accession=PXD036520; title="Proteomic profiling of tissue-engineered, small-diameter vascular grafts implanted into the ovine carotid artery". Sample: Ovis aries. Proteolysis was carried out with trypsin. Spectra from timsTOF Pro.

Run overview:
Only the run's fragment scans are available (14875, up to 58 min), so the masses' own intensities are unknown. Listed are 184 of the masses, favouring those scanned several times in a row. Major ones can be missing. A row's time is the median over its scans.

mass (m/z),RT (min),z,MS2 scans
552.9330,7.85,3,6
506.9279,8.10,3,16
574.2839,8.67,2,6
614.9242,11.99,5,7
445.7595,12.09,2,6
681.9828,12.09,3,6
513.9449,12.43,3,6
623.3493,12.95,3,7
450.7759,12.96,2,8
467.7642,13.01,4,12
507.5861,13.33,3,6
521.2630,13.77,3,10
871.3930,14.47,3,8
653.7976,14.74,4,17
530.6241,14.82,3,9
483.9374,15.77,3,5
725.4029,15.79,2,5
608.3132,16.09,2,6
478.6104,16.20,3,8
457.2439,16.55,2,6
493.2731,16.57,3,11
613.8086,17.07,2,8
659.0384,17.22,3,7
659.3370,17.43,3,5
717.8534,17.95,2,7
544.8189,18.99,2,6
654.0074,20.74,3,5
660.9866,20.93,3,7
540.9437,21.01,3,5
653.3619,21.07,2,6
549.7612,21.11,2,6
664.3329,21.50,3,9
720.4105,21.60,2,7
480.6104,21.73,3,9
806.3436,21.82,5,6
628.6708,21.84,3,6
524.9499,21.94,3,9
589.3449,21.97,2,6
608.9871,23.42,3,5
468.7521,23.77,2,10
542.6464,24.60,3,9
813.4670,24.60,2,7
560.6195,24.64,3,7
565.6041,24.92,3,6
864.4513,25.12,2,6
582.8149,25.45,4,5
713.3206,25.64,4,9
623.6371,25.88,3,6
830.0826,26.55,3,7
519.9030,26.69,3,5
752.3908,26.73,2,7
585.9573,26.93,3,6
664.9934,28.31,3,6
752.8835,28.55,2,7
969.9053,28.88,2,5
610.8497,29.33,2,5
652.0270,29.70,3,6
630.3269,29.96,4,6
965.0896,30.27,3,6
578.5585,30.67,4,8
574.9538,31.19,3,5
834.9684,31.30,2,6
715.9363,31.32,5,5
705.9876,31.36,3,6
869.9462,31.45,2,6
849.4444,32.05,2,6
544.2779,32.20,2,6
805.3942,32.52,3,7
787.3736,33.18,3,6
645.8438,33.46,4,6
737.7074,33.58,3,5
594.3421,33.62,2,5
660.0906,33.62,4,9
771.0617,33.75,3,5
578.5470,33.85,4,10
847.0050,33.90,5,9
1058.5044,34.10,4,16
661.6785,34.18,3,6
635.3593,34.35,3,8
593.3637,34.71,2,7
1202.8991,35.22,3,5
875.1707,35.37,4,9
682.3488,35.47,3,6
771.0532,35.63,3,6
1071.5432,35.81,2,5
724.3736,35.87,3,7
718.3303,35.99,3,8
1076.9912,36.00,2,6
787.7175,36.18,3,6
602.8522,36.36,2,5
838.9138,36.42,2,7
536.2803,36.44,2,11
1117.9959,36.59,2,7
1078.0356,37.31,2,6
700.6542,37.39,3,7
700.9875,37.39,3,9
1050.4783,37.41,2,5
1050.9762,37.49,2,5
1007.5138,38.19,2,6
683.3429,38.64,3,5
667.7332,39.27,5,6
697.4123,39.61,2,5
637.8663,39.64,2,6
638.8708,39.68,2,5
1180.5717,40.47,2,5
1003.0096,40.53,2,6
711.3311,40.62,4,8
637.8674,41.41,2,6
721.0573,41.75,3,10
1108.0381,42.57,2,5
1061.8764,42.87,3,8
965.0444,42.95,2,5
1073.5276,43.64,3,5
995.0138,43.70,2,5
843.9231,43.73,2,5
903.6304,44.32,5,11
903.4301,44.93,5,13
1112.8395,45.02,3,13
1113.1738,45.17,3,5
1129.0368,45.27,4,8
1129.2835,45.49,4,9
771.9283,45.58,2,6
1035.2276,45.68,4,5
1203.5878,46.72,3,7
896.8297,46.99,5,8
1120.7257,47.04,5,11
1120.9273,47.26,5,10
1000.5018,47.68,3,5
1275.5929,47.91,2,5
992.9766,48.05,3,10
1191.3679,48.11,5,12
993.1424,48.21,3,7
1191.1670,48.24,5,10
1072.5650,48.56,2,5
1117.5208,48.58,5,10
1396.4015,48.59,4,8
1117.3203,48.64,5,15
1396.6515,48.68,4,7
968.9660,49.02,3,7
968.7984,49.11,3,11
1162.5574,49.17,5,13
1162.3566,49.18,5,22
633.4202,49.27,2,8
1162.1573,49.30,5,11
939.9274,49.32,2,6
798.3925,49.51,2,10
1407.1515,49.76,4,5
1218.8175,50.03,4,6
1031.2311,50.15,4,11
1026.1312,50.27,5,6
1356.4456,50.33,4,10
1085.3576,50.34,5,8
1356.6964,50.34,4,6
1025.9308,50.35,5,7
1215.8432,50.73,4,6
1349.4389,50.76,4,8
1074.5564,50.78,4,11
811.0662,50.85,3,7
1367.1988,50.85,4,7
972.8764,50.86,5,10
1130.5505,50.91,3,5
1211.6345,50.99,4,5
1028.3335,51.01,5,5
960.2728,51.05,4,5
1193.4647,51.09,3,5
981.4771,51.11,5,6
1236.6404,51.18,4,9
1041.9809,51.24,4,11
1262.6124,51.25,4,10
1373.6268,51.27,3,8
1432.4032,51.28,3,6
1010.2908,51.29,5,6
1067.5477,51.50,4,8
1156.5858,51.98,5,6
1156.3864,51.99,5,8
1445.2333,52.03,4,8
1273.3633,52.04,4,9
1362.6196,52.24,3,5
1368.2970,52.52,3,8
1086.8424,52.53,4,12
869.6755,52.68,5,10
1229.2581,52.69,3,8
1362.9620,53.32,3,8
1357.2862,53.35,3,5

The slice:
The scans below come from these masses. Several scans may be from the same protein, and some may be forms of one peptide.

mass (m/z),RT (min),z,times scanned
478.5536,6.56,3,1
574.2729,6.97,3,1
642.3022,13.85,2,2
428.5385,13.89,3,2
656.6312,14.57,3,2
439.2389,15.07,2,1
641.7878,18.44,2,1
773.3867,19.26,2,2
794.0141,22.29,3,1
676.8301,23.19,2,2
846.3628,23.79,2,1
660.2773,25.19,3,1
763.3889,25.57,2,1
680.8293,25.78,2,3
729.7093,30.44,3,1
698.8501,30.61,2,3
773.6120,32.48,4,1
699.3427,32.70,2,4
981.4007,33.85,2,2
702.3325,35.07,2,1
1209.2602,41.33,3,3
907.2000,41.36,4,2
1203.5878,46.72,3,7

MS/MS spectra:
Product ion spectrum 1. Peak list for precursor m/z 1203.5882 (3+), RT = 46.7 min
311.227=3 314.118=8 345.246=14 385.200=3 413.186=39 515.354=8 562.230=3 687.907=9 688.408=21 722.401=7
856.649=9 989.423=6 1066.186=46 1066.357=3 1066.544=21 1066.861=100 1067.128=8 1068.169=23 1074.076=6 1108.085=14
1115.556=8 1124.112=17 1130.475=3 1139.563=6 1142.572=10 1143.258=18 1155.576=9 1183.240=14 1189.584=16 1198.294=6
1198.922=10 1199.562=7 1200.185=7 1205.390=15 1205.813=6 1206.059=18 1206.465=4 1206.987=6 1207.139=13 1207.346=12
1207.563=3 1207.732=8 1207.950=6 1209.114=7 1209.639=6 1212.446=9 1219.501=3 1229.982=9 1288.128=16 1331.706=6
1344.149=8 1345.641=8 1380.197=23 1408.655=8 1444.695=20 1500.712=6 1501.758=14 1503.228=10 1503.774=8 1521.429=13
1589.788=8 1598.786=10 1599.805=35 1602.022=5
Suggested sequence: C[Pyro-carbamidomethyl]GLVPVLAENYETEGTDC[Carbamidomethyl]KDTPEKGYLAVAVVK
Match confidence: 40%
Also possible: none in contention
Identified fragments: 314.118 b3+; 345.246 y3+; 413.186 b4+; 515.354 y5+; 687.907 y13++; 722.401 b7+; 1199.562 b11+; 1344.149 y24++; 1408.655 y25++; 1500.712 y27++; 1589.788 y29-H2O++; 1598.786 y29++

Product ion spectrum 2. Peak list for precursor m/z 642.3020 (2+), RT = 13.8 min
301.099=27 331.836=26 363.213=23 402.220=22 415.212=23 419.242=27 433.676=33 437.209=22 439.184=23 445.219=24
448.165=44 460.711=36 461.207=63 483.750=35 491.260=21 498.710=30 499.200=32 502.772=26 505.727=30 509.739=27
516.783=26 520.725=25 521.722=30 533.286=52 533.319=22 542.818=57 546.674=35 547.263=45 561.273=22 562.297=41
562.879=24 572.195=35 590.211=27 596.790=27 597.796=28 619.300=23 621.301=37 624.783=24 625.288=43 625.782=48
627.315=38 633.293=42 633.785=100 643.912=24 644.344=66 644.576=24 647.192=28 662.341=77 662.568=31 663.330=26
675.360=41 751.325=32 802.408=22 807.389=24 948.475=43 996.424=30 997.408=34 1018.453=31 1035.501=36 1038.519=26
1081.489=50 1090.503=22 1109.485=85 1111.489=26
Suggested sequence: C[Carbamidomethyl]ASFRENMLR
Match confidence: 99%
Also possible: none in contention
Identified fragments: 301.099 b3-H2O+; 402.220 y3-NH3+; 419.242 y3+; 448.165 b4-H2O+; 498.710 b8++; 533.286 y4+; 547.263 int. FREN; 562.297 y9++; 633.293 prec-H2O++; 633.785 prec-NH3++; 662.341 y5+; 751.325 b6+; 948.475 y7-NH3+; 996.424 b8+; 1035.501 y8-NH3+; 1109.485 b9+

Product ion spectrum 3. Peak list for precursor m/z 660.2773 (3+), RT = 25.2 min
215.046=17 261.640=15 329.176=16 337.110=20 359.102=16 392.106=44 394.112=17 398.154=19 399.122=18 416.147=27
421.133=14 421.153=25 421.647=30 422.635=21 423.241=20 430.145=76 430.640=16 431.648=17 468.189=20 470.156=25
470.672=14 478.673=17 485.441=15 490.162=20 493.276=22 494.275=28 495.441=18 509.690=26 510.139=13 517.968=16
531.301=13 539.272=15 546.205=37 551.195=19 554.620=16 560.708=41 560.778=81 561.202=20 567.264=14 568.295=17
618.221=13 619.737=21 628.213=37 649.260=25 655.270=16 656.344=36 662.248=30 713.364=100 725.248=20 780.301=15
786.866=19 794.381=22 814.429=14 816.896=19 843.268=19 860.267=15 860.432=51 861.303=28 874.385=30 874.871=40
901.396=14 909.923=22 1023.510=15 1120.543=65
Suggested sequence: C[Carbamidomethyl]AC[Carbamidomethyl]SNHEPYFGYAGAFK
Match confidence: 99%
Also possible: none in contention
Identified fragments: 392.106 b3+; 430.145 b7++; 470.156 b8-NH3++; 478.673 b8++; 493.276 y5+; 551.195 b9-H2O++; 560.778 y10++; 656.344 y6+; 662.248 b11++; 713.364 y7+; 860.432 y8+; 874.385 y15++; 901.396 y16-NH3++; 1023.510 y9+; 1120.543 y10+

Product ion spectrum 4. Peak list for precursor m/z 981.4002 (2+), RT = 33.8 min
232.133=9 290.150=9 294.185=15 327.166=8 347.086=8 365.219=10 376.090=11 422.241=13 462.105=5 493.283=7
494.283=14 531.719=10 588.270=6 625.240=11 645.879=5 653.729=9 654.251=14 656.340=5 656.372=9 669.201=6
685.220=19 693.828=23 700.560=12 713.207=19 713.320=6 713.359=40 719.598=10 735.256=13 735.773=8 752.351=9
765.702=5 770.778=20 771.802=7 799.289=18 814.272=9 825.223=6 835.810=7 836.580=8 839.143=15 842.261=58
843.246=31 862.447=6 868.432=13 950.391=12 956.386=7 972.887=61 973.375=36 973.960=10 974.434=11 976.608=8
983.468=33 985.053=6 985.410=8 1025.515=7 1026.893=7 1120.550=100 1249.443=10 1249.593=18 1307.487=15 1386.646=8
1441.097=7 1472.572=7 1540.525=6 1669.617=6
Compared with scan 3, the neutral mass is about 17.02 Da lighter. Recurring here: scan 3's y5+, y6+, y7+ and y10+. Moved by the same mass, divided by the ion's charge: scan 3's b11++ to 653.729.
Suggested sequence: C[Pyro-carbamidomethyl]AC[Carbamidomethyl]SNHEPYFGYAGAFK
Match confidence: 70%
Also possible: none in contention
Identified fragments: 294.185 y2+; 347.086 a3+; 365.219 y3+; 422.241 y4+; 462.105 b4+; 493.283 y5+; 653.729 b11++; 656.340 y6+; 685.220 a6+; 693.828 y12++; 713.207 b6+; 713.359 y7+; 735.256 b12++; 770.778 b13++; 799.289 b14++; 825.223 b7-NH3+; 842.261 b7+; 972.887 prec-NH3++; 1120.550 y10+; 1249.443 b10+; 1249.593 y11+; 1386.646 y12+

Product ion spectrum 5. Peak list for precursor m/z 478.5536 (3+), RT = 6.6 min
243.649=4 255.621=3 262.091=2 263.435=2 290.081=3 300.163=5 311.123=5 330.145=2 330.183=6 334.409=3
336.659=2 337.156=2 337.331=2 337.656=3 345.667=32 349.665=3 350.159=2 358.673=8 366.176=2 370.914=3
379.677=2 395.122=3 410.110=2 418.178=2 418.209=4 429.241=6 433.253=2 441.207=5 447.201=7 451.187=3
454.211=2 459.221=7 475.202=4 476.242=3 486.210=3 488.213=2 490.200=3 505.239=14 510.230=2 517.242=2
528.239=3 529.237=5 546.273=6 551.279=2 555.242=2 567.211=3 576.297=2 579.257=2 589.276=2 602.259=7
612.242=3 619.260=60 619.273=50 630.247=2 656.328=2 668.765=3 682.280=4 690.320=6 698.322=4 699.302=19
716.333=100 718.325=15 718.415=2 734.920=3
Suggested sequence: GSGKEC[Carbamidomethyl]VPNSNER
Match confidence: 99%
Also possible: none in contention
Identified fragments: 290.081 int. EC[Carbamidomethyl]; 330.183 b4+; 349.665 y6-H2O++; 350.159 y6-NH3++; 358.673 y6++; 418.178 int. KEC[Carbamidomethyl]; 418.209 y3+; 441.207 b5-H2O+; 459.221 b5+; 475.202 int. GKEC[Carbamidomethyl]; 488.213 y8++; 505.239 y4+; 602.259 y5-NH3+; 619.260 b6+; 619.273 y5+; 698.322 y6-H2O+; 699.302 y6-NH3+; 716.333 y6+; 718.325 b7+

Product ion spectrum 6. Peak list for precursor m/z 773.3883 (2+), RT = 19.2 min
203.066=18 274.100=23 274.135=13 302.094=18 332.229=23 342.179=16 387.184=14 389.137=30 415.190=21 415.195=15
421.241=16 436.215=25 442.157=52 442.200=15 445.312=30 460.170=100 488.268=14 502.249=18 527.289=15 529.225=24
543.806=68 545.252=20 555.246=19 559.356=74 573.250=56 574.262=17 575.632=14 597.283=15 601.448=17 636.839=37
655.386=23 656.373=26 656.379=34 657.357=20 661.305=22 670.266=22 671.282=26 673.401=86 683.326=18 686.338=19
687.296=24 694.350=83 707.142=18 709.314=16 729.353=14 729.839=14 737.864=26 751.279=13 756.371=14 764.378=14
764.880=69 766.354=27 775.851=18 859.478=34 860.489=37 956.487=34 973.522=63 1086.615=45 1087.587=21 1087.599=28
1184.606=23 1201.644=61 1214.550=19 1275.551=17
Suggested sequence: ASDADLNWNNLKGK
Match confidence: 99%
Also possible: none in contention
Identified fragments: 203.066 int. SD; 274.100 b3+; 332.229 y3+; 342.179 int. NNL; 442.157 b5-H2O+; 445.312 y4+; 460.170 b5+; 543.806 y9++; 545.252 a6+; 555.246 b6-H2O+; 559.356 y5+; 573.250 b6+; 636.839 y11++; 656.373 y6-NH3+; 670.266 b7-NH3+; 673.401 y6+; 687.296 b7+; 694.350 y12++; 729.353 y13-NH3++; 737.864 y13++; 764.378 prec-H2O++; 764.880 prec-NH3++; 859.478 y7+; 860.489 y7+ isotope; 956.487 y8-NH3+; 973.522 y8+; 1086.615 y9+; 1184.606 y10-NH3+; 1201.644 y10+; 1214.550 b11+

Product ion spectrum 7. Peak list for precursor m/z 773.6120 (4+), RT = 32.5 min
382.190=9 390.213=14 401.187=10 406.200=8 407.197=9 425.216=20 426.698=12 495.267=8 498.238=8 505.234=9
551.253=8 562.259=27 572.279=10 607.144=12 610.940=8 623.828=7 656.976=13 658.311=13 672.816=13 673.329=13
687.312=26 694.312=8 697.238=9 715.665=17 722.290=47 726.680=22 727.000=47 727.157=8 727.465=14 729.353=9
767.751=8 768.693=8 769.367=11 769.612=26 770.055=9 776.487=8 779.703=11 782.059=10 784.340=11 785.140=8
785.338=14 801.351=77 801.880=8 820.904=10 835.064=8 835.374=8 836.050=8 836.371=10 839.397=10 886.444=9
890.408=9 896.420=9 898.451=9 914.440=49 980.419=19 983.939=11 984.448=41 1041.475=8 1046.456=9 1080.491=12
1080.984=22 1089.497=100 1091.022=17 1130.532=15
Suggested sequence: HSTVFDNLPNPDDRKDYELLC[Carbamidomethyl]GDNTR
Match confidence: 90%
Also possible: none in contention
Identified fragments: 390.213 y3+; 401.187 b7++; 406.200 int. YEL; 407.197 b4-H2O+; 425.216 b4+; 505.234 y4+; 562.259 y5+; 572.279 b5+; 687.312 b6+; 694.312 y17+++; 722.290 y6+; 726.680 y18+++; 769.367 prec-NH3++++; 769.612 prec-NH3++++ isotope; 784.340 b7-NH3+; 801.351 b7+; 835.374 y7+; 886.444 a8+; 896.420 b8-H2O+; 914.440 b8+; 983.939 y16++; 1080.491 y18-H2O++; 1080.984 y18-NH3++; 1089.497 y18++

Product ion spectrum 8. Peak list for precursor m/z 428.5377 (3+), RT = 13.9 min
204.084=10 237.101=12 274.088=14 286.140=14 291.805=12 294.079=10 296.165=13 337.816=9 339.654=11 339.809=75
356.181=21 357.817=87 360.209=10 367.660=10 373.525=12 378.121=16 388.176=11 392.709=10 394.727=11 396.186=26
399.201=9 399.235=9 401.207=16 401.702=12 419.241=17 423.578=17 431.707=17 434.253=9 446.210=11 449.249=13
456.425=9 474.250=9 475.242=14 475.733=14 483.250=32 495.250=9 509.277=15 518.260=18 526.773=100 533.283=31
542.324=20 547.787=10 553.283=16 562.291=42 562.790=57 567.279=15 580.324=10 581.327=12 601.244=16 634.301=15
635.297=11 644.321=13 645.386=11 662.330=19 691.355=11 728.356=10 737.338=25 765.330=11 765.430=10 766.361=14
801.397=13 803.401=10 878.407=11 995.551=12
Same neutral mass as scan 2, in a different charge state and at about the same time. The peaks in common include that scan's y3+, y4+, y5+ and y9++.
Suggested sequence: C[Carbamidomethyl]ASFRENMLR
Match confidence: 99%
Also possible: none in contention
Identified fragments: 204.084 a2+; 401.207 y6-NH3++; 419.241 y3+; 474.250 y7-H2O++; 483.250 y7++; 518.260 y8-NH3++; 526.773 y8++; 533.283 y4+; 553.283 y9-H2O++; 562.291 y9++; 562.790 y9++ isotope; 644.321 y5-H2O+; 662.330 y5+; 801.397 y6-NH3+

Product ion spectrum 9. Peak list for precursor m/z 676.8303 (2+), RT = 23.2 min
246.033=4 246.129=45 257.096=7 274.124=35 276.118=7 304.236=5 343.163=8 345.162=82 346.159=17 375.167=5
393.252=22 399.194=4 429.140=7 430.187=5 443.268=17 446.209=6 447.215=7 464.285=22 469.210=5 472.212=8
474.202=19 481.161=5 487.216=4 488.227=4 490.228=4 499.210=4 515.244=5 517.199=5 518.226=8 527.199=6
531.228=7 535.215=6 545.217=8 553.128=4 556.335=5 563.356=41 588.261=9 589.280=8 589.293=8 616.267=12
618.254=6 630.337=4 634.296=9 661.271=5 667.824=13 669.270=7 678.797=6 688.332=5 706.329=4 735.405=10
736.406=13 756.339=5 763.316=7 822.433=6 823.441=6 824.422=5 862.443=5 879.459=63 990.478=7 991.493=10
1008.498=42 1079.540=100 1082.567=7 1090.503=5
Suggested sequence: C[Carbamidomethyl]LAEGSGDVAFVK
Match confidence: 99%
Also possible: none in contention
Identified fragments: 246.129 a2+; 274.124 b2+; 343.163 int. GDVA; 345.162 b3+; 393.252 y3+; 446.209 a4+; 464.285 y4+; 474.202 b4+; 531.228 b5+; 563.356 y5+; 618.254 b6+; 667.824 prec-H2O++; 735.405 y7+; 822.433 y8+; 862.443 y9-NH3+; 879.459 y9+; 990.478 y10-H2O+; 1008.498 y10+; 1079.540 y11+

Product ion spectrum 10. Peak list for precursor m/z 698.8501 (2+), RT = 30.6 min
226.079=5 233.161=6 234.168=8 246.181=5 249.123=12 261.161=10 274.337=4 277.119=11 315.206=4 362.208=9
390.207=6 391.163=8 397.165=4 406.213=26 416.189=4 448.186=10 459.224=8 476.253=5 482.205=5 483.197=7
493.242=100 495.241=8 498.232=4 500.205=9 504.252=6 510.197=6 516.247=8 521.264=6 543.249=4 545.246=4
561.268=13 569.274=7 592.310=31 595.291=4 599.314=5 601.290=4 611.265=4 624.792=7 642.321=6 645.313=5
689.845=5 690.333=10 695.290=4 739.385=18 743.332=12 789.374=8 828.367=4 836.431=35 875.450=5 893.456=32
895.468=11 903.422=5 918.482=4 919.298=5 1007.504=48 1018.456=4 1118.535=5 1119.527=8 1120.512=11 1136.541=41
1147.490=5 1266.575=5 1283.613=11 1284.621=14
Suggested sequence: IFENGPFVSC[Carbamidomethyl]VK
Match confidence: 99%
Also possible: none in contention
Identified fragments: 233.161 a2+; 246.181 y2+; 249.123 int. FE-CO; 261.161 b2+; 277.119 int. FE; 362.208 a3+; 390.207 b3+; 391.163 int. FEN; 406.213 y3+; 448.186 int. FENG; 476.253 a4+; 493.242 y4+; 495.241 y9-H2O++; 504.252 b4+; 543.249 b5-H2O+; 561.268 b5+; 592.310 y5+; 642.321 y11++; 689.845 prec-H2O++; 690.333 prec-NH3++; 739.385 y6+; 836.431 y7+; 875.450 y8-H2O+; 893.456 y8+; 1007.504 y9+; 1118.535 y10-H2O+; 1119.527 y10-NH3+; 1136.541 y10+; 1266.575 y11-NH3+; 1283.613 y11+; 1284.621 y11+ isotope

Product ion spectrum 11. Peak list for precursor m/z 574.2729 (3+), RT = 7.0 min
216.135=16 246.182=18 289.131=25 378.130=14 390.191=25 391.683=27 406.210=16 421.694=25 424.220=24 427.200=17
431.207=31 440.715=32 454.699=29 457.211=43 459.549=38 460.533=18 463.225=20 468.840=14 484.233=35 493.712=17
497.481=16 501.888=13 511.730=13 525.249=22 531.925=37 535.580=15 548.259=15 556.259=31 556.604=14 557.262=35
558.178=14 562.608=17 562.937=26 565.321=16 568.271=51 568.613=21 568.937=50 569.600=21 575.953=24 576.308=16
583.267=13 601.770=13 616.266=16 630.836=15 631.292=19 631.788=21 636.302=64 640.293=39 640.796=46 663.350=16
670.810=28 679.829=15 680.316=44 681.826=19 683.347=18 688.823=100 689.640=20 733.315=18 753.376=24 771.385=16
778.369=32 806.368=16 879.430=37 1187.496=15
Suggested sequence: ESKPPDTSTDEC[Carbamidomethyl]KVK
Match confidence: 99%
Also possible: none in contention
Identified fragments: 246.182 y2+; 421.694 b8++; 424.220 b4-H2O+; 431.207 y7-H2O++; 459.549 y12+++; 463.225 b9-H2O++; 525.249 y9-H2O++; 568.271 prec-H2O+++; 583.267 y10-NH3++; 631.292 y11-H2O++; 631.788 y11-NH3++; 636.302 b6-H2O+; 640.293 y11++; 640.796 y11++ isotope; 663.350 y5+; 679.829 y12-H2O++; 680.316 y12-NH3++; 688.823 y12++; 778.369 y6+; 879.430 y7+; 1187.496 b11+

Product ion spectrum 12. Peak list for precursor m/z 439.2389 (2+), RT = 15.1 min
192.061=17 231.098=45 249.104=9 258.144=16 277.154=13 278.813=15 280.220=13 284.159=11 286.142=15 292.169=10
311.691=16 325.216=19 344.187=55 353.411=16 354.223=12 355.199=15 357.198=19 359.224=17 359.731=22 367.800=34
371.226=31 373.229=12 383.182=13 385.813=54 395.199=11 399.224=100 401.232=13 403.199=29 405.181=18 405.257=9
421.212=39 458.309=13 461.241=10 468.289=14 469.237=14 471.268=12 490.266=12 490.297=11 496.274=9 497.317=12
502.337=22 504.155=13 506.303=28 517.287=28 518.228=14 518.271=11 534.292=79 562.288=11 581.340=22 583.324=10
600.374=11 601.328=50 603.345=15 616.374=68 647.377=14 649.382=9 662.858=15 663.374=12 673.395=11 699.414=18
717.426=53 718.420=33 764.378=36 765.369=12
Suggested sequence: LYKELPD
Match confidence: 95%
Also possible: none in contention
Identified fragments: 231.098 y2+; 277.154 b2+; 344.187 y3+; 403.199 int. YKE-H2O; 405.257 b3+; 421.212 int. YKE; 534.292 b4+; 601.328 y5+; 647.377 b5+; 764.378 y6+

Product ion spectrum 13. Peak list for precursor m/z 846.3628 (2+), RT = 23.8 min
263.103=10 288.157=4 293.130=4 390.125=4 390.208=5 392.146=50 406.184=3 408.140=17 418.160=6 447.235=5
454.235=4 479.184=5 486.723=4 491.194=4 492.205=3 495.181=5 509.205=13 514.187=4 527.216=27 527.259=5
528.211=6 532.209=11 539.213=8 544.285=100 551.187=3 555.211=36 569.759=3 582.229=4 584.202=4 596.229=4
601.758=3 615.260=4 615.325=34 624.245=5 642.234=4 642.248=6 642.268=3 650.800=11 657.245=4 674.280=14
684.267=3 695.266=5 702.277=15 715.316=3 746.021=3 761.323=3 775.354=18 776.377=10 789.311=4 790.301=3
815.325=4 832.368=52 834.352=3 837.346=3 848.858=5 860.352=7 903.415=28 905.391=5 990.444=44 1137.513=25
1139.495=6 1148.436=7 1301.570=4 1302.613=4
Suggested sequence: FDEYFSAGC[Carbamidomethyl]APGSQR
Match confidence: 99%
Also possible: none in contention
Identified fragments: 263.103 b2+; 390.208 y3+; 392.146 b3+; 408.140 int. DEY; 447.235 y4+; 486.723 y10-H2O++; 527.216 a4+; 527.259 y5-NH3+; 544.285 y5+; 555.211 b4+; 615.325 y6+; 642.268 y12-NH3++; 650.800 y12++; 674.280 a5+; 684.267 b5-H2O+; 702.277 b5+; 715.316 y13++; 775.354 y7+; 789.311 b6+; 832.368 y8+; 837.346 prec-H2O++; 860.352 b7+; 903.415 y9+; 990.444 y10+; 1137.513 y11+; 1148.436 b10+

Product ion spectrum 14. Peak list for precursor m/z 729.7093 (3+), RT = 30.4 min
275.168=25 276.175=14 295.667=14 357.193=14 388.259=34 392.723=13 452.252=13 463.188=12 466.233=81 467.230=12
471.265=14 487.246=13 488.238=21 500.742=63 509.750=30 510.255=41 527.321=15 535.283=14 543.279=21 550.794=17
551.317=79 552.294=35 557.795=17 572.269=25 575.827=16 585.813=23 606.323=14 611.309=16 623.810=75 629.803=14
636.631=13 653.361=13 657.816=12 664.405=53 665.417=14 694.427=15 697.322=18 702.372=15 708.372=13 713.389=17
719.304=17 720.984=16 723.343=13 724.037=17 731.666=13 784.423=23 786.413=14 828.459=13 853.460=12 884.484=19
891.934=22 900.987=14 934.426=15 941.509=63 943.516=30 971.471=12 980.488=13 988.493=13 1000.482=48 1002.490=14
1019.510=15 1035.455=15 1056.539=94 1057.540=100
Suggested sequence: IVKGEADAM[Oxidation]SLDGGYLYIAGK
Match confidence: 99%
Also possible: none in contention
Identified fragments: 275.168 y3+; 357.193 b7++; 388.259 y4+; 463.188 int. M[Oxidation]SLD; 466.233 b9++; 471.265 y9++; 500.742 b10-H2O++; 509.750 b10++; 527.321 b5+; 551.317 y5+; 623.810 b12++; 664.405 y6+; 708.372 prec-CH4SO+++; 713.389 b7+; 724.037 prec-NH3+++; 784.423 b8+; 884.484 y8+; 891.934 b17-NH3++; 941.509 y9+; 1000.482 b10-H2O+; 1056.539 y10+; 1057.540 y10+ isotope

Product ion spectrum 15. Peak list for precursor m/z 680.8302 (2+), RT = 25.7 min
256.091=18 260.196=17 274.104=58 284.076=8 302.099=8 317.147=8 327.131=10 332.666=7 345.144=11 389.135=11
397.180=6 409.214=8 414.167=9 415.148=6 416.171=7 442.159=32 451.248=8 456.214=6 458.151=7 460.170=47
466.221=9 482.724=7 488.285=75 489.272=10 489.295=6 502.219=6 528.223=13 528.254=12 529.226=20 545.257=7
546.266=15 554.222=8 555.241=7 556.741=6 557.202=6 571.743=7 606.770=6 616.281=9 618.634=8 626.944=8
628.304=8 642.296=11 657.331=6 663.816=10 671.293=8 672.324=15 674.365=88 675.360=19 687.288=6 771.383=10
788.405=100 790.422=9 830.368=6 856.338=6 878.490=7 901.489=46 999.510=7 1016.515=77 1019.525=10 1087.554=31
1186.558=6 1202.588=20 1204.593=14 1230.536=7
Against scan 6, the neutral mass is about 185.12 Da lighter. The peaks in common include scan 6's b3+, b5+ and b7+. Shifted by that mass: scan 6's y4+ to 260.196 (y2+ here), y6+ to 488.285 (y4+ here), y7+ to 674.365 (y5+ here), y8+ to 788.405 (y6+ here), y9+ to 901.489 (y7+ here).
Suggested sequence: ASDADLNWNNLK
Match confidence: 99%
Also possible: none in contention
Identified fragments: 256.091 b3-H2O+; 260.196 y2+; 274.104 b3+; 302.099 int. DAD; 317.147 a4+; 327.131 b4-H2O+; 345.144 b4+; 442.159 b5-H2O+; 451.248 y7++; 460.170 b5+; 488.285 y4+; 528.254 int. LNWN; 555.241 b6-H2O+; 657.331 y5-NH3+; 672.324 prec-NH3++; 674.365 y5+; 687.288 b7+; 771.383 y6-NH3+; 788.405 y6+; 856.338 b8-NH3+; 901.489 y7+; 1016.515 y8+; 1087.554 y9+; 1202.588 y10+

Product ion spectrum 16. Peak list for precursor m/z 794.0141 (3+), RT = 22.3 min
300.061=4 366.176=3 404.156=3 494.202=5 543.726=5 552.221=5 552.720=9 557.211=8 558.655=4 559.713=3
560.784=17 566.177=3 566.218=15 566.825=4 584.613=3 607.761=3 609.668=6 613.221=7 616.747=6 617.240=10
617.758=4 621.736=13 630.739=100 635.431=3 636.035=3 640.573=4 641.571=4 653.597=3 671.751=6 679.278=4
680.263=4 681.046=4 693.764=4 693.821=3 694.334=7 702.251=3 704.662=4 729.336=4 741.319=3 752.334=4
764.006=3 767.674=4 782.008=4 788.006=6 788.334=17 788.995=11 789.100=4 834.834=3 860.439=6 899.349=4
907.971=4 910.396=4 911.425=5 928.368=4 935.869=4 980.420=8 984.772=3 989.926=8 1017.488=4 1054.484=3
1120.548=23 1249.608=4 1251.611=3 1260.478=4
Compared with scan 3, this peptide measures about 401.21 Da heavier. The peaks in common include that scan's y8+, y10+ and y10++. Moved by the same mass, divided by the ion's charge: that scan's b7++ to 630.739 (b11++ here), b8++ to 679.278 (b12++ here).
Suggested sequence: GTDKC[Carbamidomethyl]AC[Carbamidomethyl]SNHEPYFGYAGAFK
Match confidence: 90%
Also possible: none in contention
Identified fragments: 557.211 b10-H2O++; 560.784 y10++; 566.218 b10++; 621.736 b11-H2O++; 630.739 b11++; 679.278 b12++; 693.821 y12++; 788.006 prec-H2O+++; 788.334 prec-NH3+++; 860.439 y8+; 935.869 b16-NH3++; 989.926 y17++; 1120.548 y10+; 1249.608 y11+; 1260.478 b11+

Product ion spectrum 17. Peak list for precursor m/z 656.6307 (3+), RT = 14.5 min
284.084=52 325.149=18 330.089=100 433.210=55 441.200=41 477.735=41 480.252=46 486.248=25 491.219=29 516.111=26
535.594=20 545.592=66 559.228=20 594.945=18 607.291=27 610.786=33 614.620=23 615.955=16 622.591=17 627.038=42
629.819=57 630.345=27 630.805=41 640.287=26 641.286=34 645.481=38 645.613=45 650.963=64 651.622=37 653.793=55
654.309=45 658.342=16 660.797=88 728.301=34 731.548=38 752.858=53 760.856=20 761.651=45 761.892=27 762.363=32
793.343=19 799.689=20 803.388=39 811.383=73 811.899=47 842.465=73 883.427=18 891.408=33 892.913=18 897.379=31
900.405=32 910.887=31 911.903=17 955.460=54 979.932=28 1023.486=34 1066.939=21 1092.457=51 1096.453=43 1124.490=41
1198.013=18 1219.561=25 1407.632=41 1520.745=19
Suggested sequence: WC[Carbamidomethyl]TISTHEANKC[Carbamidomethyl]ASFR
Match confidence: 99%
Also possible: none in contention
Identified fragments: 433.210 y7-NH3++; 480.252 y4+; 640.287 y5+; 650.963 prec-NH3+++; 660.797 y11++; 760.856 y13++; 811.383 y14++; 891.408 y15++; 897.379 b15++; 1219.561 y10+; 1407.632 y12+; 1520.745 y13+

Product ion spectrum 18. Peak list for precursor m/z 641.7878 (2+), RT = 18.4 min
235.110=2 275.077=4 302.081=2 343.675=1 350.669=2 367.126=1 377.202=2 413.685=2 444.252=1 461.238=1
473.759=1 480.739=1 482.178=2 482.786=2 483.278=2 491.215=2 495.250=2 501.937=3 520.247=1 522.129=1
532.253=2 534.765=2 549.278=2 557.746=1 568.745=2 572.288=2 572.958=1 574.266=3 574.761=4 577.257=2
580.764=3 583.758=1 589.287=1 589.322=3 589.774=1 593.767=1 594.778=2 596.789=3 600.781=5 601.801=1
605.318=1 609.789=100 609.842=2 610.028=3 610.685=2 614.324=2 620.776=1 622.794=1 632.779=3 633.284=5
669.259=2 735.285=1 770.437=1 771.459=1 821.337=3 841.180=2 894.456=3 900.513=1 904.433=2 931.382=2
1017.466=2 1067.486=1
Suggested sequence: C[Pyro-carbamidomethyl]ASFRENM[Oxidation]LR
Match confidence: 35%
Also possible: none in contention
Identified fragments: 302.081 b3+; 532.253 y4-NH3+; 534.765 y8++; 549.278 y4+; 609.789 prec-CH4SO++; 614.324 y5-CH4SO+; 632.779 prec-H2O++; 633.284 prec-NH3++

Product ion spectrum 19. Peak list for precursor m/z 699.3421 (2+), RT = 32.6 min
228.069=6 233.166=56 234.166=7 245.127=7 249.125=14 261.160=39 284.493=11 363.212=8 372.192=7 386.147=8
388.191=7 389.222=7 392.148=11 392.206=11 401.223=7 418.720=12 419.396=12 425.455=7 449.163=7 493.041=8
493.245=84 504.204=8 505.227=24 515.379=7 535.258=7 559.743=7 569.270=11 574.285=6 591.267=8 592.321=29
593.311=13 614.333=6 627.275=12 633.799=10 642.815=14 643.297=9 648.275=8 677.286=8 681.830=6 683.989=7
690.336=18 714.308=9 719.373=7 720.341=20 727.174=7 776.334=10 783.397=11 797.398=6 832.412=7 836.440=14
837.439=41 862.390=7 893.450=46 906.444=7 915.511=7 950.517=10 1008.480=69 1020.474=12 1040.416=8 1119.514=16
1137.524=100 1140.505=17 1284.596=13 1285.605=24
Against scan 10, the neutral mass is about 0.98 Da heavier. The peaks in common include scan 10's b2+, y4+, y5+, y7+ and y8+. Moved by the same mass: scan 10's b4+ to 505.227, y9+ to 1008.480, y10+ to 1137.524, y11+ to 1284.596.
Suggested sequence: IFEN[Deamidated]GPFVSC[Carbamidomethyl]VK
Match confidence: 99%
Also possible: none in contention
Identified fragments: 233.166 a2+; 245.127 int. PF; 261.160 b2+; 372.192 b3-H2O+; 392.148 int. FEN[Deamidated]; 418.720 y7++; 493.245 y4+; 505.227 b4+; 569.270 y10++; 592.321 y5+; 633.799 y11-H2O++; 690.336 prec-H2O++; 836.440 y7+; 893.450 y8+; 1008.480 y9+; 1119.514 y10-H2O+; 1137.524 y10+; 1284.596 y11+

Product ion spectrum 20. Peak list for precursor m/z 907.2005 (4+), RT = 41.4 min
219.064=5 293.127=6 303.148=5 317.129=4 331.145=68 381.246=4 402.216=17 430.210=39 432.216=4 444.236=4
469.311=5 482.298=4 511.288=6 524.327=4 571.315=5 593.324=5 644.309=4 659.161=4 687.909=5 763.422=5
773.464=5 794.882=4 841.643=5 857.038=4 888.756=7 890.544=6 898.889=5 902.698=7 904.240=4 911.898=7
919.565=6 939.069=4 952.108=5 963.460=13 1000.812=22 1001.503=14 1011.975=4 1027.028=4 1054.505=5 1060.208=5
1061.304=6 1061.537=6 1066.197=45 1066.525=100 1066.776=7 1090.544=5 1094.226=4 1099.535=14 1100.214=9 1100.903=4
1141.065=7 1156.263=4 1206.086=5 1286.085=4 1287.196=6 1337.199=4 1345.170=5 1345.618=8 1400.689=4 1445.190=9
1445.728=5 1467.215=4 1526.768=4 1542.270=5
Suggested sequence: C[Carbamidomethyl]GLVPVLAENYETEGTDC[Carbamidomethyl]KDTPEKGYLAVAVVK
Match confidence: 90%
Also possible: none in contention
Identified fragments: 303.148 a3+; 331.145 b3+; 402.216 a4+; 430.210 b4+; 524.327 y10++; 593.324 y16+++; 687.909 y13++; 902.698 prec-H2O++++; 919.565 y9+; 1000.812 y27+++; 1066.197 y29+++; 1066.525 y29+++ isotope; 1090.544 y20++; 1141.065 y21++; 1345.618 b24-NH3++

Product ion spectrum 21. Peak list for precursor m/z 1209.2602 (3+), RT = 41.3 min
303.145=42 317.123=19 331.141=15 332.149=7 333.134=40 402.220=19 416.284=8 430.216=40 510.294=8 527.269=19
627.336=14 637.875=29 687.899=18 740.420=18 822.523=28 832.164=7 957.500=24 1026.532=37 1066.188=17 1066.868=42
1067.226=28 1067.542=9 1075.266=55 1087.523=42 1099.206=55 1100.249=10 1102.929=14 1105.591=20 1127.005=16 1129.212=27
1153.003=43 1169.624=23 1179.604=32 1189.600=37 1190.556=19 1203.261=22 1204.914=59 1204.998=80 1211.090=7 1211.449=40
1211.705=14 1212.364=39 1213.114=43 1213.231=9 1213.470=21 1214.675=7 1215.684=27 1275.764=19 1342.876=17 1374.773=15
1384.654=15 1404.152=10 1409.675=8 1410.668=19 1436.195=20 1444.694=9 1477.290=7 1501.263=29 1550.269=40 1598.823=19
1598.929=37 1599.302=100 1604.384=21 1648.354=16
Same neutral mass as scan 20, at another charge and at about the same time. Shared peaks include scan 20's b3+, b4+ and y13++.
Suggested sequence: C[Carbamidomethyl]GLVPVLAENYETEGTDC[Carbamidomethyl]KDTPEKGYLAVAVVK
Match confidence: 60%
Also possible: none in contention
Identified fragments: 303.145 a3+; 331.141 b3+; 416.284 y4+; 430.216 b4+; 527.269 b5+; 687.899 y13++; 1203.261 prec-H2O+++; 1374.773 y13+; 1550.269 y28++; 1648.354 y30++

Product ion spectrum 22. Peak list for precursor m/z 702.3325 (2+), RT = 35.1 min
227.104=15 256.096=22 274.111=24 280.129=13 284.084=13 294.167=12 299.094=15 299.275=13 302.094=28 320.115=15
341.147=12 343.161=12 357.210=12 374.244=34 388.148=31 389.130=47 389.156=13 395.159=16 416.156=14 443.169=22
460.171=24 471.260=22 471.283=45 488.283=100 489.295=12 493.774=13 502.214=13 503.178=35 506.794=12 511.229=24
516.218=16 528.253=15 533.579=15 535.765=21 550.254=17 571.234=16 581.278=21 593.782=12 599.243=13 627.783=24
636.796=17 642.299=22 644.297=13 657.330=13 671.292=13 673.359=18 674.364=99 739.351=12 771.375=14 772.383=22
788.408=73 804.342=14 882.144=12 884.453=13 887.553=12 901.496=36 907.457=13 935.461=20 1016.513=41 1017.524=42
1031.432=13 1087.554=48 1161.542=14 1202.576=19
Against scan 15, the neutral mass is about 43.00 Da heavier. Shared peaks include scan 15's y4+, y5+, y6+, y7+, y8+, y9+ and y10+. Moved by the same mass: that scan's b4+ to 388.148, b5+ to 503.178.
Suggested sequence: [Carbamyl]-ASDADLNWNNLK
Match confidence: 85%
Also possible: none in contention
Identified fragments: 299.094 b3-H2O+; 343.161 int. DLN; 357.210 y3-NH3+; 374.244 y3+; 388.148 b4+; 389.130 int. SDAD; 471.260 y4-NH3+; 488.283 y4+; 503.178 b5+; 535.765 y9-NH3++; 636.796 y11-NH3++; 657.330 y5-NH3+; 674.364 y5+; 771.375 y6-NH3+; 788.408 y6+; 884.453 y7-NH3+; 901.496 y7+; 1016.513 y8+; 1017.524 y8+ isotope; 1087.554 y9+; 1202.576 y10+

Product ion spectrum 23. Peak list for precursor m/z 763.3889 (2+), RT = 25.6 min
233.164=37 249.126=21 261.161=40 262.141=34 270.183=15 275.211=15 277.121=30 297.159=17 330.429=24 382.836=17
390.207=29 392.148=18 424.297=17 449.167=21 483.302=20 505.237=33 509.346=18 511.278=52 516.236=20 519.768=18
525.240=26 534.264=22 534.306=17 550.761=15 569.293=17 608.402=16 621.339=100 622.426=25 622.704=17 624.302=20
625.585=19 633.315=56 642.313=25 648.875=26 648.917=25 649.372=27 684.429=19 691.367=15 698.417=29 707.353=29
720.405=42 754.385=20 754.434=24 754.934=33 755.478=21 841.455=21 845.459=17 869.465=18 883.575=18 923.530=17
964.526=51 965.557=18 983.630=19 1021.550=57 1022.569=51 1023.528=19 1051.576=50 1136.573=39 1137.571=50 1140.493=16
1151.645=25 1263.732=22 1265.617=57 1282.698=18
Relative to scan 19, this peptide measures about 128.09 Da heavier. Recurring here: scan 19's b2+ and b4+. Shifted by that mass: scan 19's y4+ to 621.339 (y5+ here), y5+ to 720.405 (y6+ here), y7+ to 964.526 (y8+ here), y8+ to 1021.550 (y9+ here), y9+ to 1136.573 (y10+ here).
Suggested sequence: IFEN[Deamidated]GPFVSC[Carbamidomethyl]VKK
Match confidence: 99%
Also possible: none in contention
Identified fragments: 233.164 a2+; 261.161 b2+; 275.211 y2+; 390.207 b3+; 392.148 int. FEN[Deamidated]; 449.167 int. FEN[Deamidated]G; 505.237 b4+; 511.278 y9++; 534.306 y4+; 621.339 y5+; 624.302 y11-H2O++; 633.315 y11++; 720.405 y6+; 754.385 prec-H2O++; 964.526 y8+; 1021.550 y9+; 1136.573 y10+; 1137.571 y10+ isotope; 1265.617 y11+

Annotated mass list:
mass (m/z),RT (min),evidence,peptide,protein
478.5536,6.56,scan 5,GSGKEC[Carbamidomethyl]VPNSNER,Signal recognition particle receptor subunit beta (A0A836AQP3)
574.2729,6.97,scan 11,ESKPPDTSTDEC[Carbamidomethyl]KVK,Signal recognition particle receptor subunit beta (A0A836AQP3)
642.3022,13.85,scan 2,C[Carbamidomethyl]ASFRENMLR,Signal recognition particle receptor subunit beta (A0A836AQP3)
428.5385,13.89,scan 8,C[Carbamidomethyl]ASFRENMLR,Signal recognition particle receptor subunit beta (A0A836AQP3)
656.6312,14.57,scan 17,WC[Carbamidomethyl]TISTHEANKC[Carbamidomethyl]ASFR,Signal recognition particle receptor subunit beta (A0A836AQP3)
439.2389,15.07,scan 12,LYKELPD,Signal recognition particle receptor subunit beta (A0A836AQP3)
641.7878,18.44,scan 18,C[Pyro-carbamidomethyl]ASFRENM[Oxidation]LR (only a guess),"Signal recognition particle receptor subunit beta (A0A836AQP3), if the peptide is right"
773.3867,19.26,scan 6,ASDADLNWNNLKGK,Signal recognition particle receptor subunit beta (A0A836AQP3)
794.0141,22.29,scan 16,GTDKC[Carbamidomethyl]AC[Carbamidomethyl]SNHEPYFGYAGAFK,Signal recognition particle receptor subunit beta (A0A836AQP3)
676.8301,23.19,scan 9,C[Carbamidomethyl]LAEGSGDVAFVK,Signal recognition particle receptor subunit beta (A0A836AQP3)
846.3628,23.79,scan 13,FDEYFSAGC[Carbamidomethyl]APGSQR,Signal recognition particle receptor subunit beta (A0A836AQP3)
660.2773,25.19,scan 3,C[Carbamidomethyl]AC[Carbamidomethyl]SNHEPYFGYAGAFK,Signal recognition particle receptor subunit beta (A0A836AQP3)
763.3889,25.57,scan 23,IFEN[Deamidated]GPFVSC[Carbamidomethyl]VKK,Signal recognition particle receptor subunit beta (A0A836AQP3)
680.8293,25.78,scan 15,ASDADLNWNNLK,Signal recognition particle receptor subunit beta (A0A836AQP3)
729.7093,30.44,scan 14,IVKGEADAM[Oxidation]SLDGGYLYIAGK,Signal recognition particle receptor subunit beta (A0A836AQP3)
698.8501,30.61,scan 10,IFENGPFVSC[Carbamidomethyl]VK,Signal recognition particle receptor subunit beta (A0A836AQP3)
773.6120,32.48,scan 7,HSTVFDNLPNPDDRKDYELLC[Carbamidomethyl]GDNTR,Signal recognition particle receptor subunit beta (A0A836AQP3)
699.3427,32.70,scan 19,IFEN[Deamidated]GPFVSC[Carbamidomethyl]VK,Signal recognition particle receptor subunit beta (A0A836AQP3)
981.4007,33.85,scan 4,C[Pyro-carbamidomethyl]AC[Carbamidomethyl]SNHEPYFGYAGAFK (uncertain),"Signal recognition particle receptor subunit beta (A0A836AQP3), if the peptide is right"
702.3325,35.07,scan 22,[Carbamyl]-ASDADLNWNNLK,Signal recognition particle receptor subunit beta (A0A836AQP3)
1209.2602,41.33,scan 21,C[Carbamidomethyl]GLVPVLAENYETEGTDC[Carbamidomethyl]KDTPEKGYLAVAVVK (uncertain),"Signal recognition particle receptor subunit beta (A0A836AQP3), if the peptide is right"
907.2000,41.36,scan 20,C[Carbamidomethyl]GLVPVLAENYETEGTDC[Carbamidomethyl]KDTPEKGYLAVAVVK,Signal recognition particle receptor subunit beta (A0A836AQP3)
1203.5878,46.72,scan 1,C[Pyro-carbamidomethyl]GLVPVLAENYETEGTDC[Carbamidomethyl]KDTPEKGYLAVAVVK (only a guess),"Signal recognition particle receptor subunit beta (A0A836AQP3), if the peptide is right"

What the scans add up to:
- Scans 2, 3, 5, 6, 7, 8, 9, 10, 11, 12, 13, 14, 15, 16, 17, 19, 20, 22 and 23: 16 peptides of Signal recognition particle receptor subunit beta (JEQ12_001804, A0A836AQP3). These scans cover residues 705-738, 831-837, 874-933, 1029-1043, 1081-1148, 1177-1191 and 1205-1217 of its 1662 residues. Scans 1, 4, 18 and 21 may belong here too.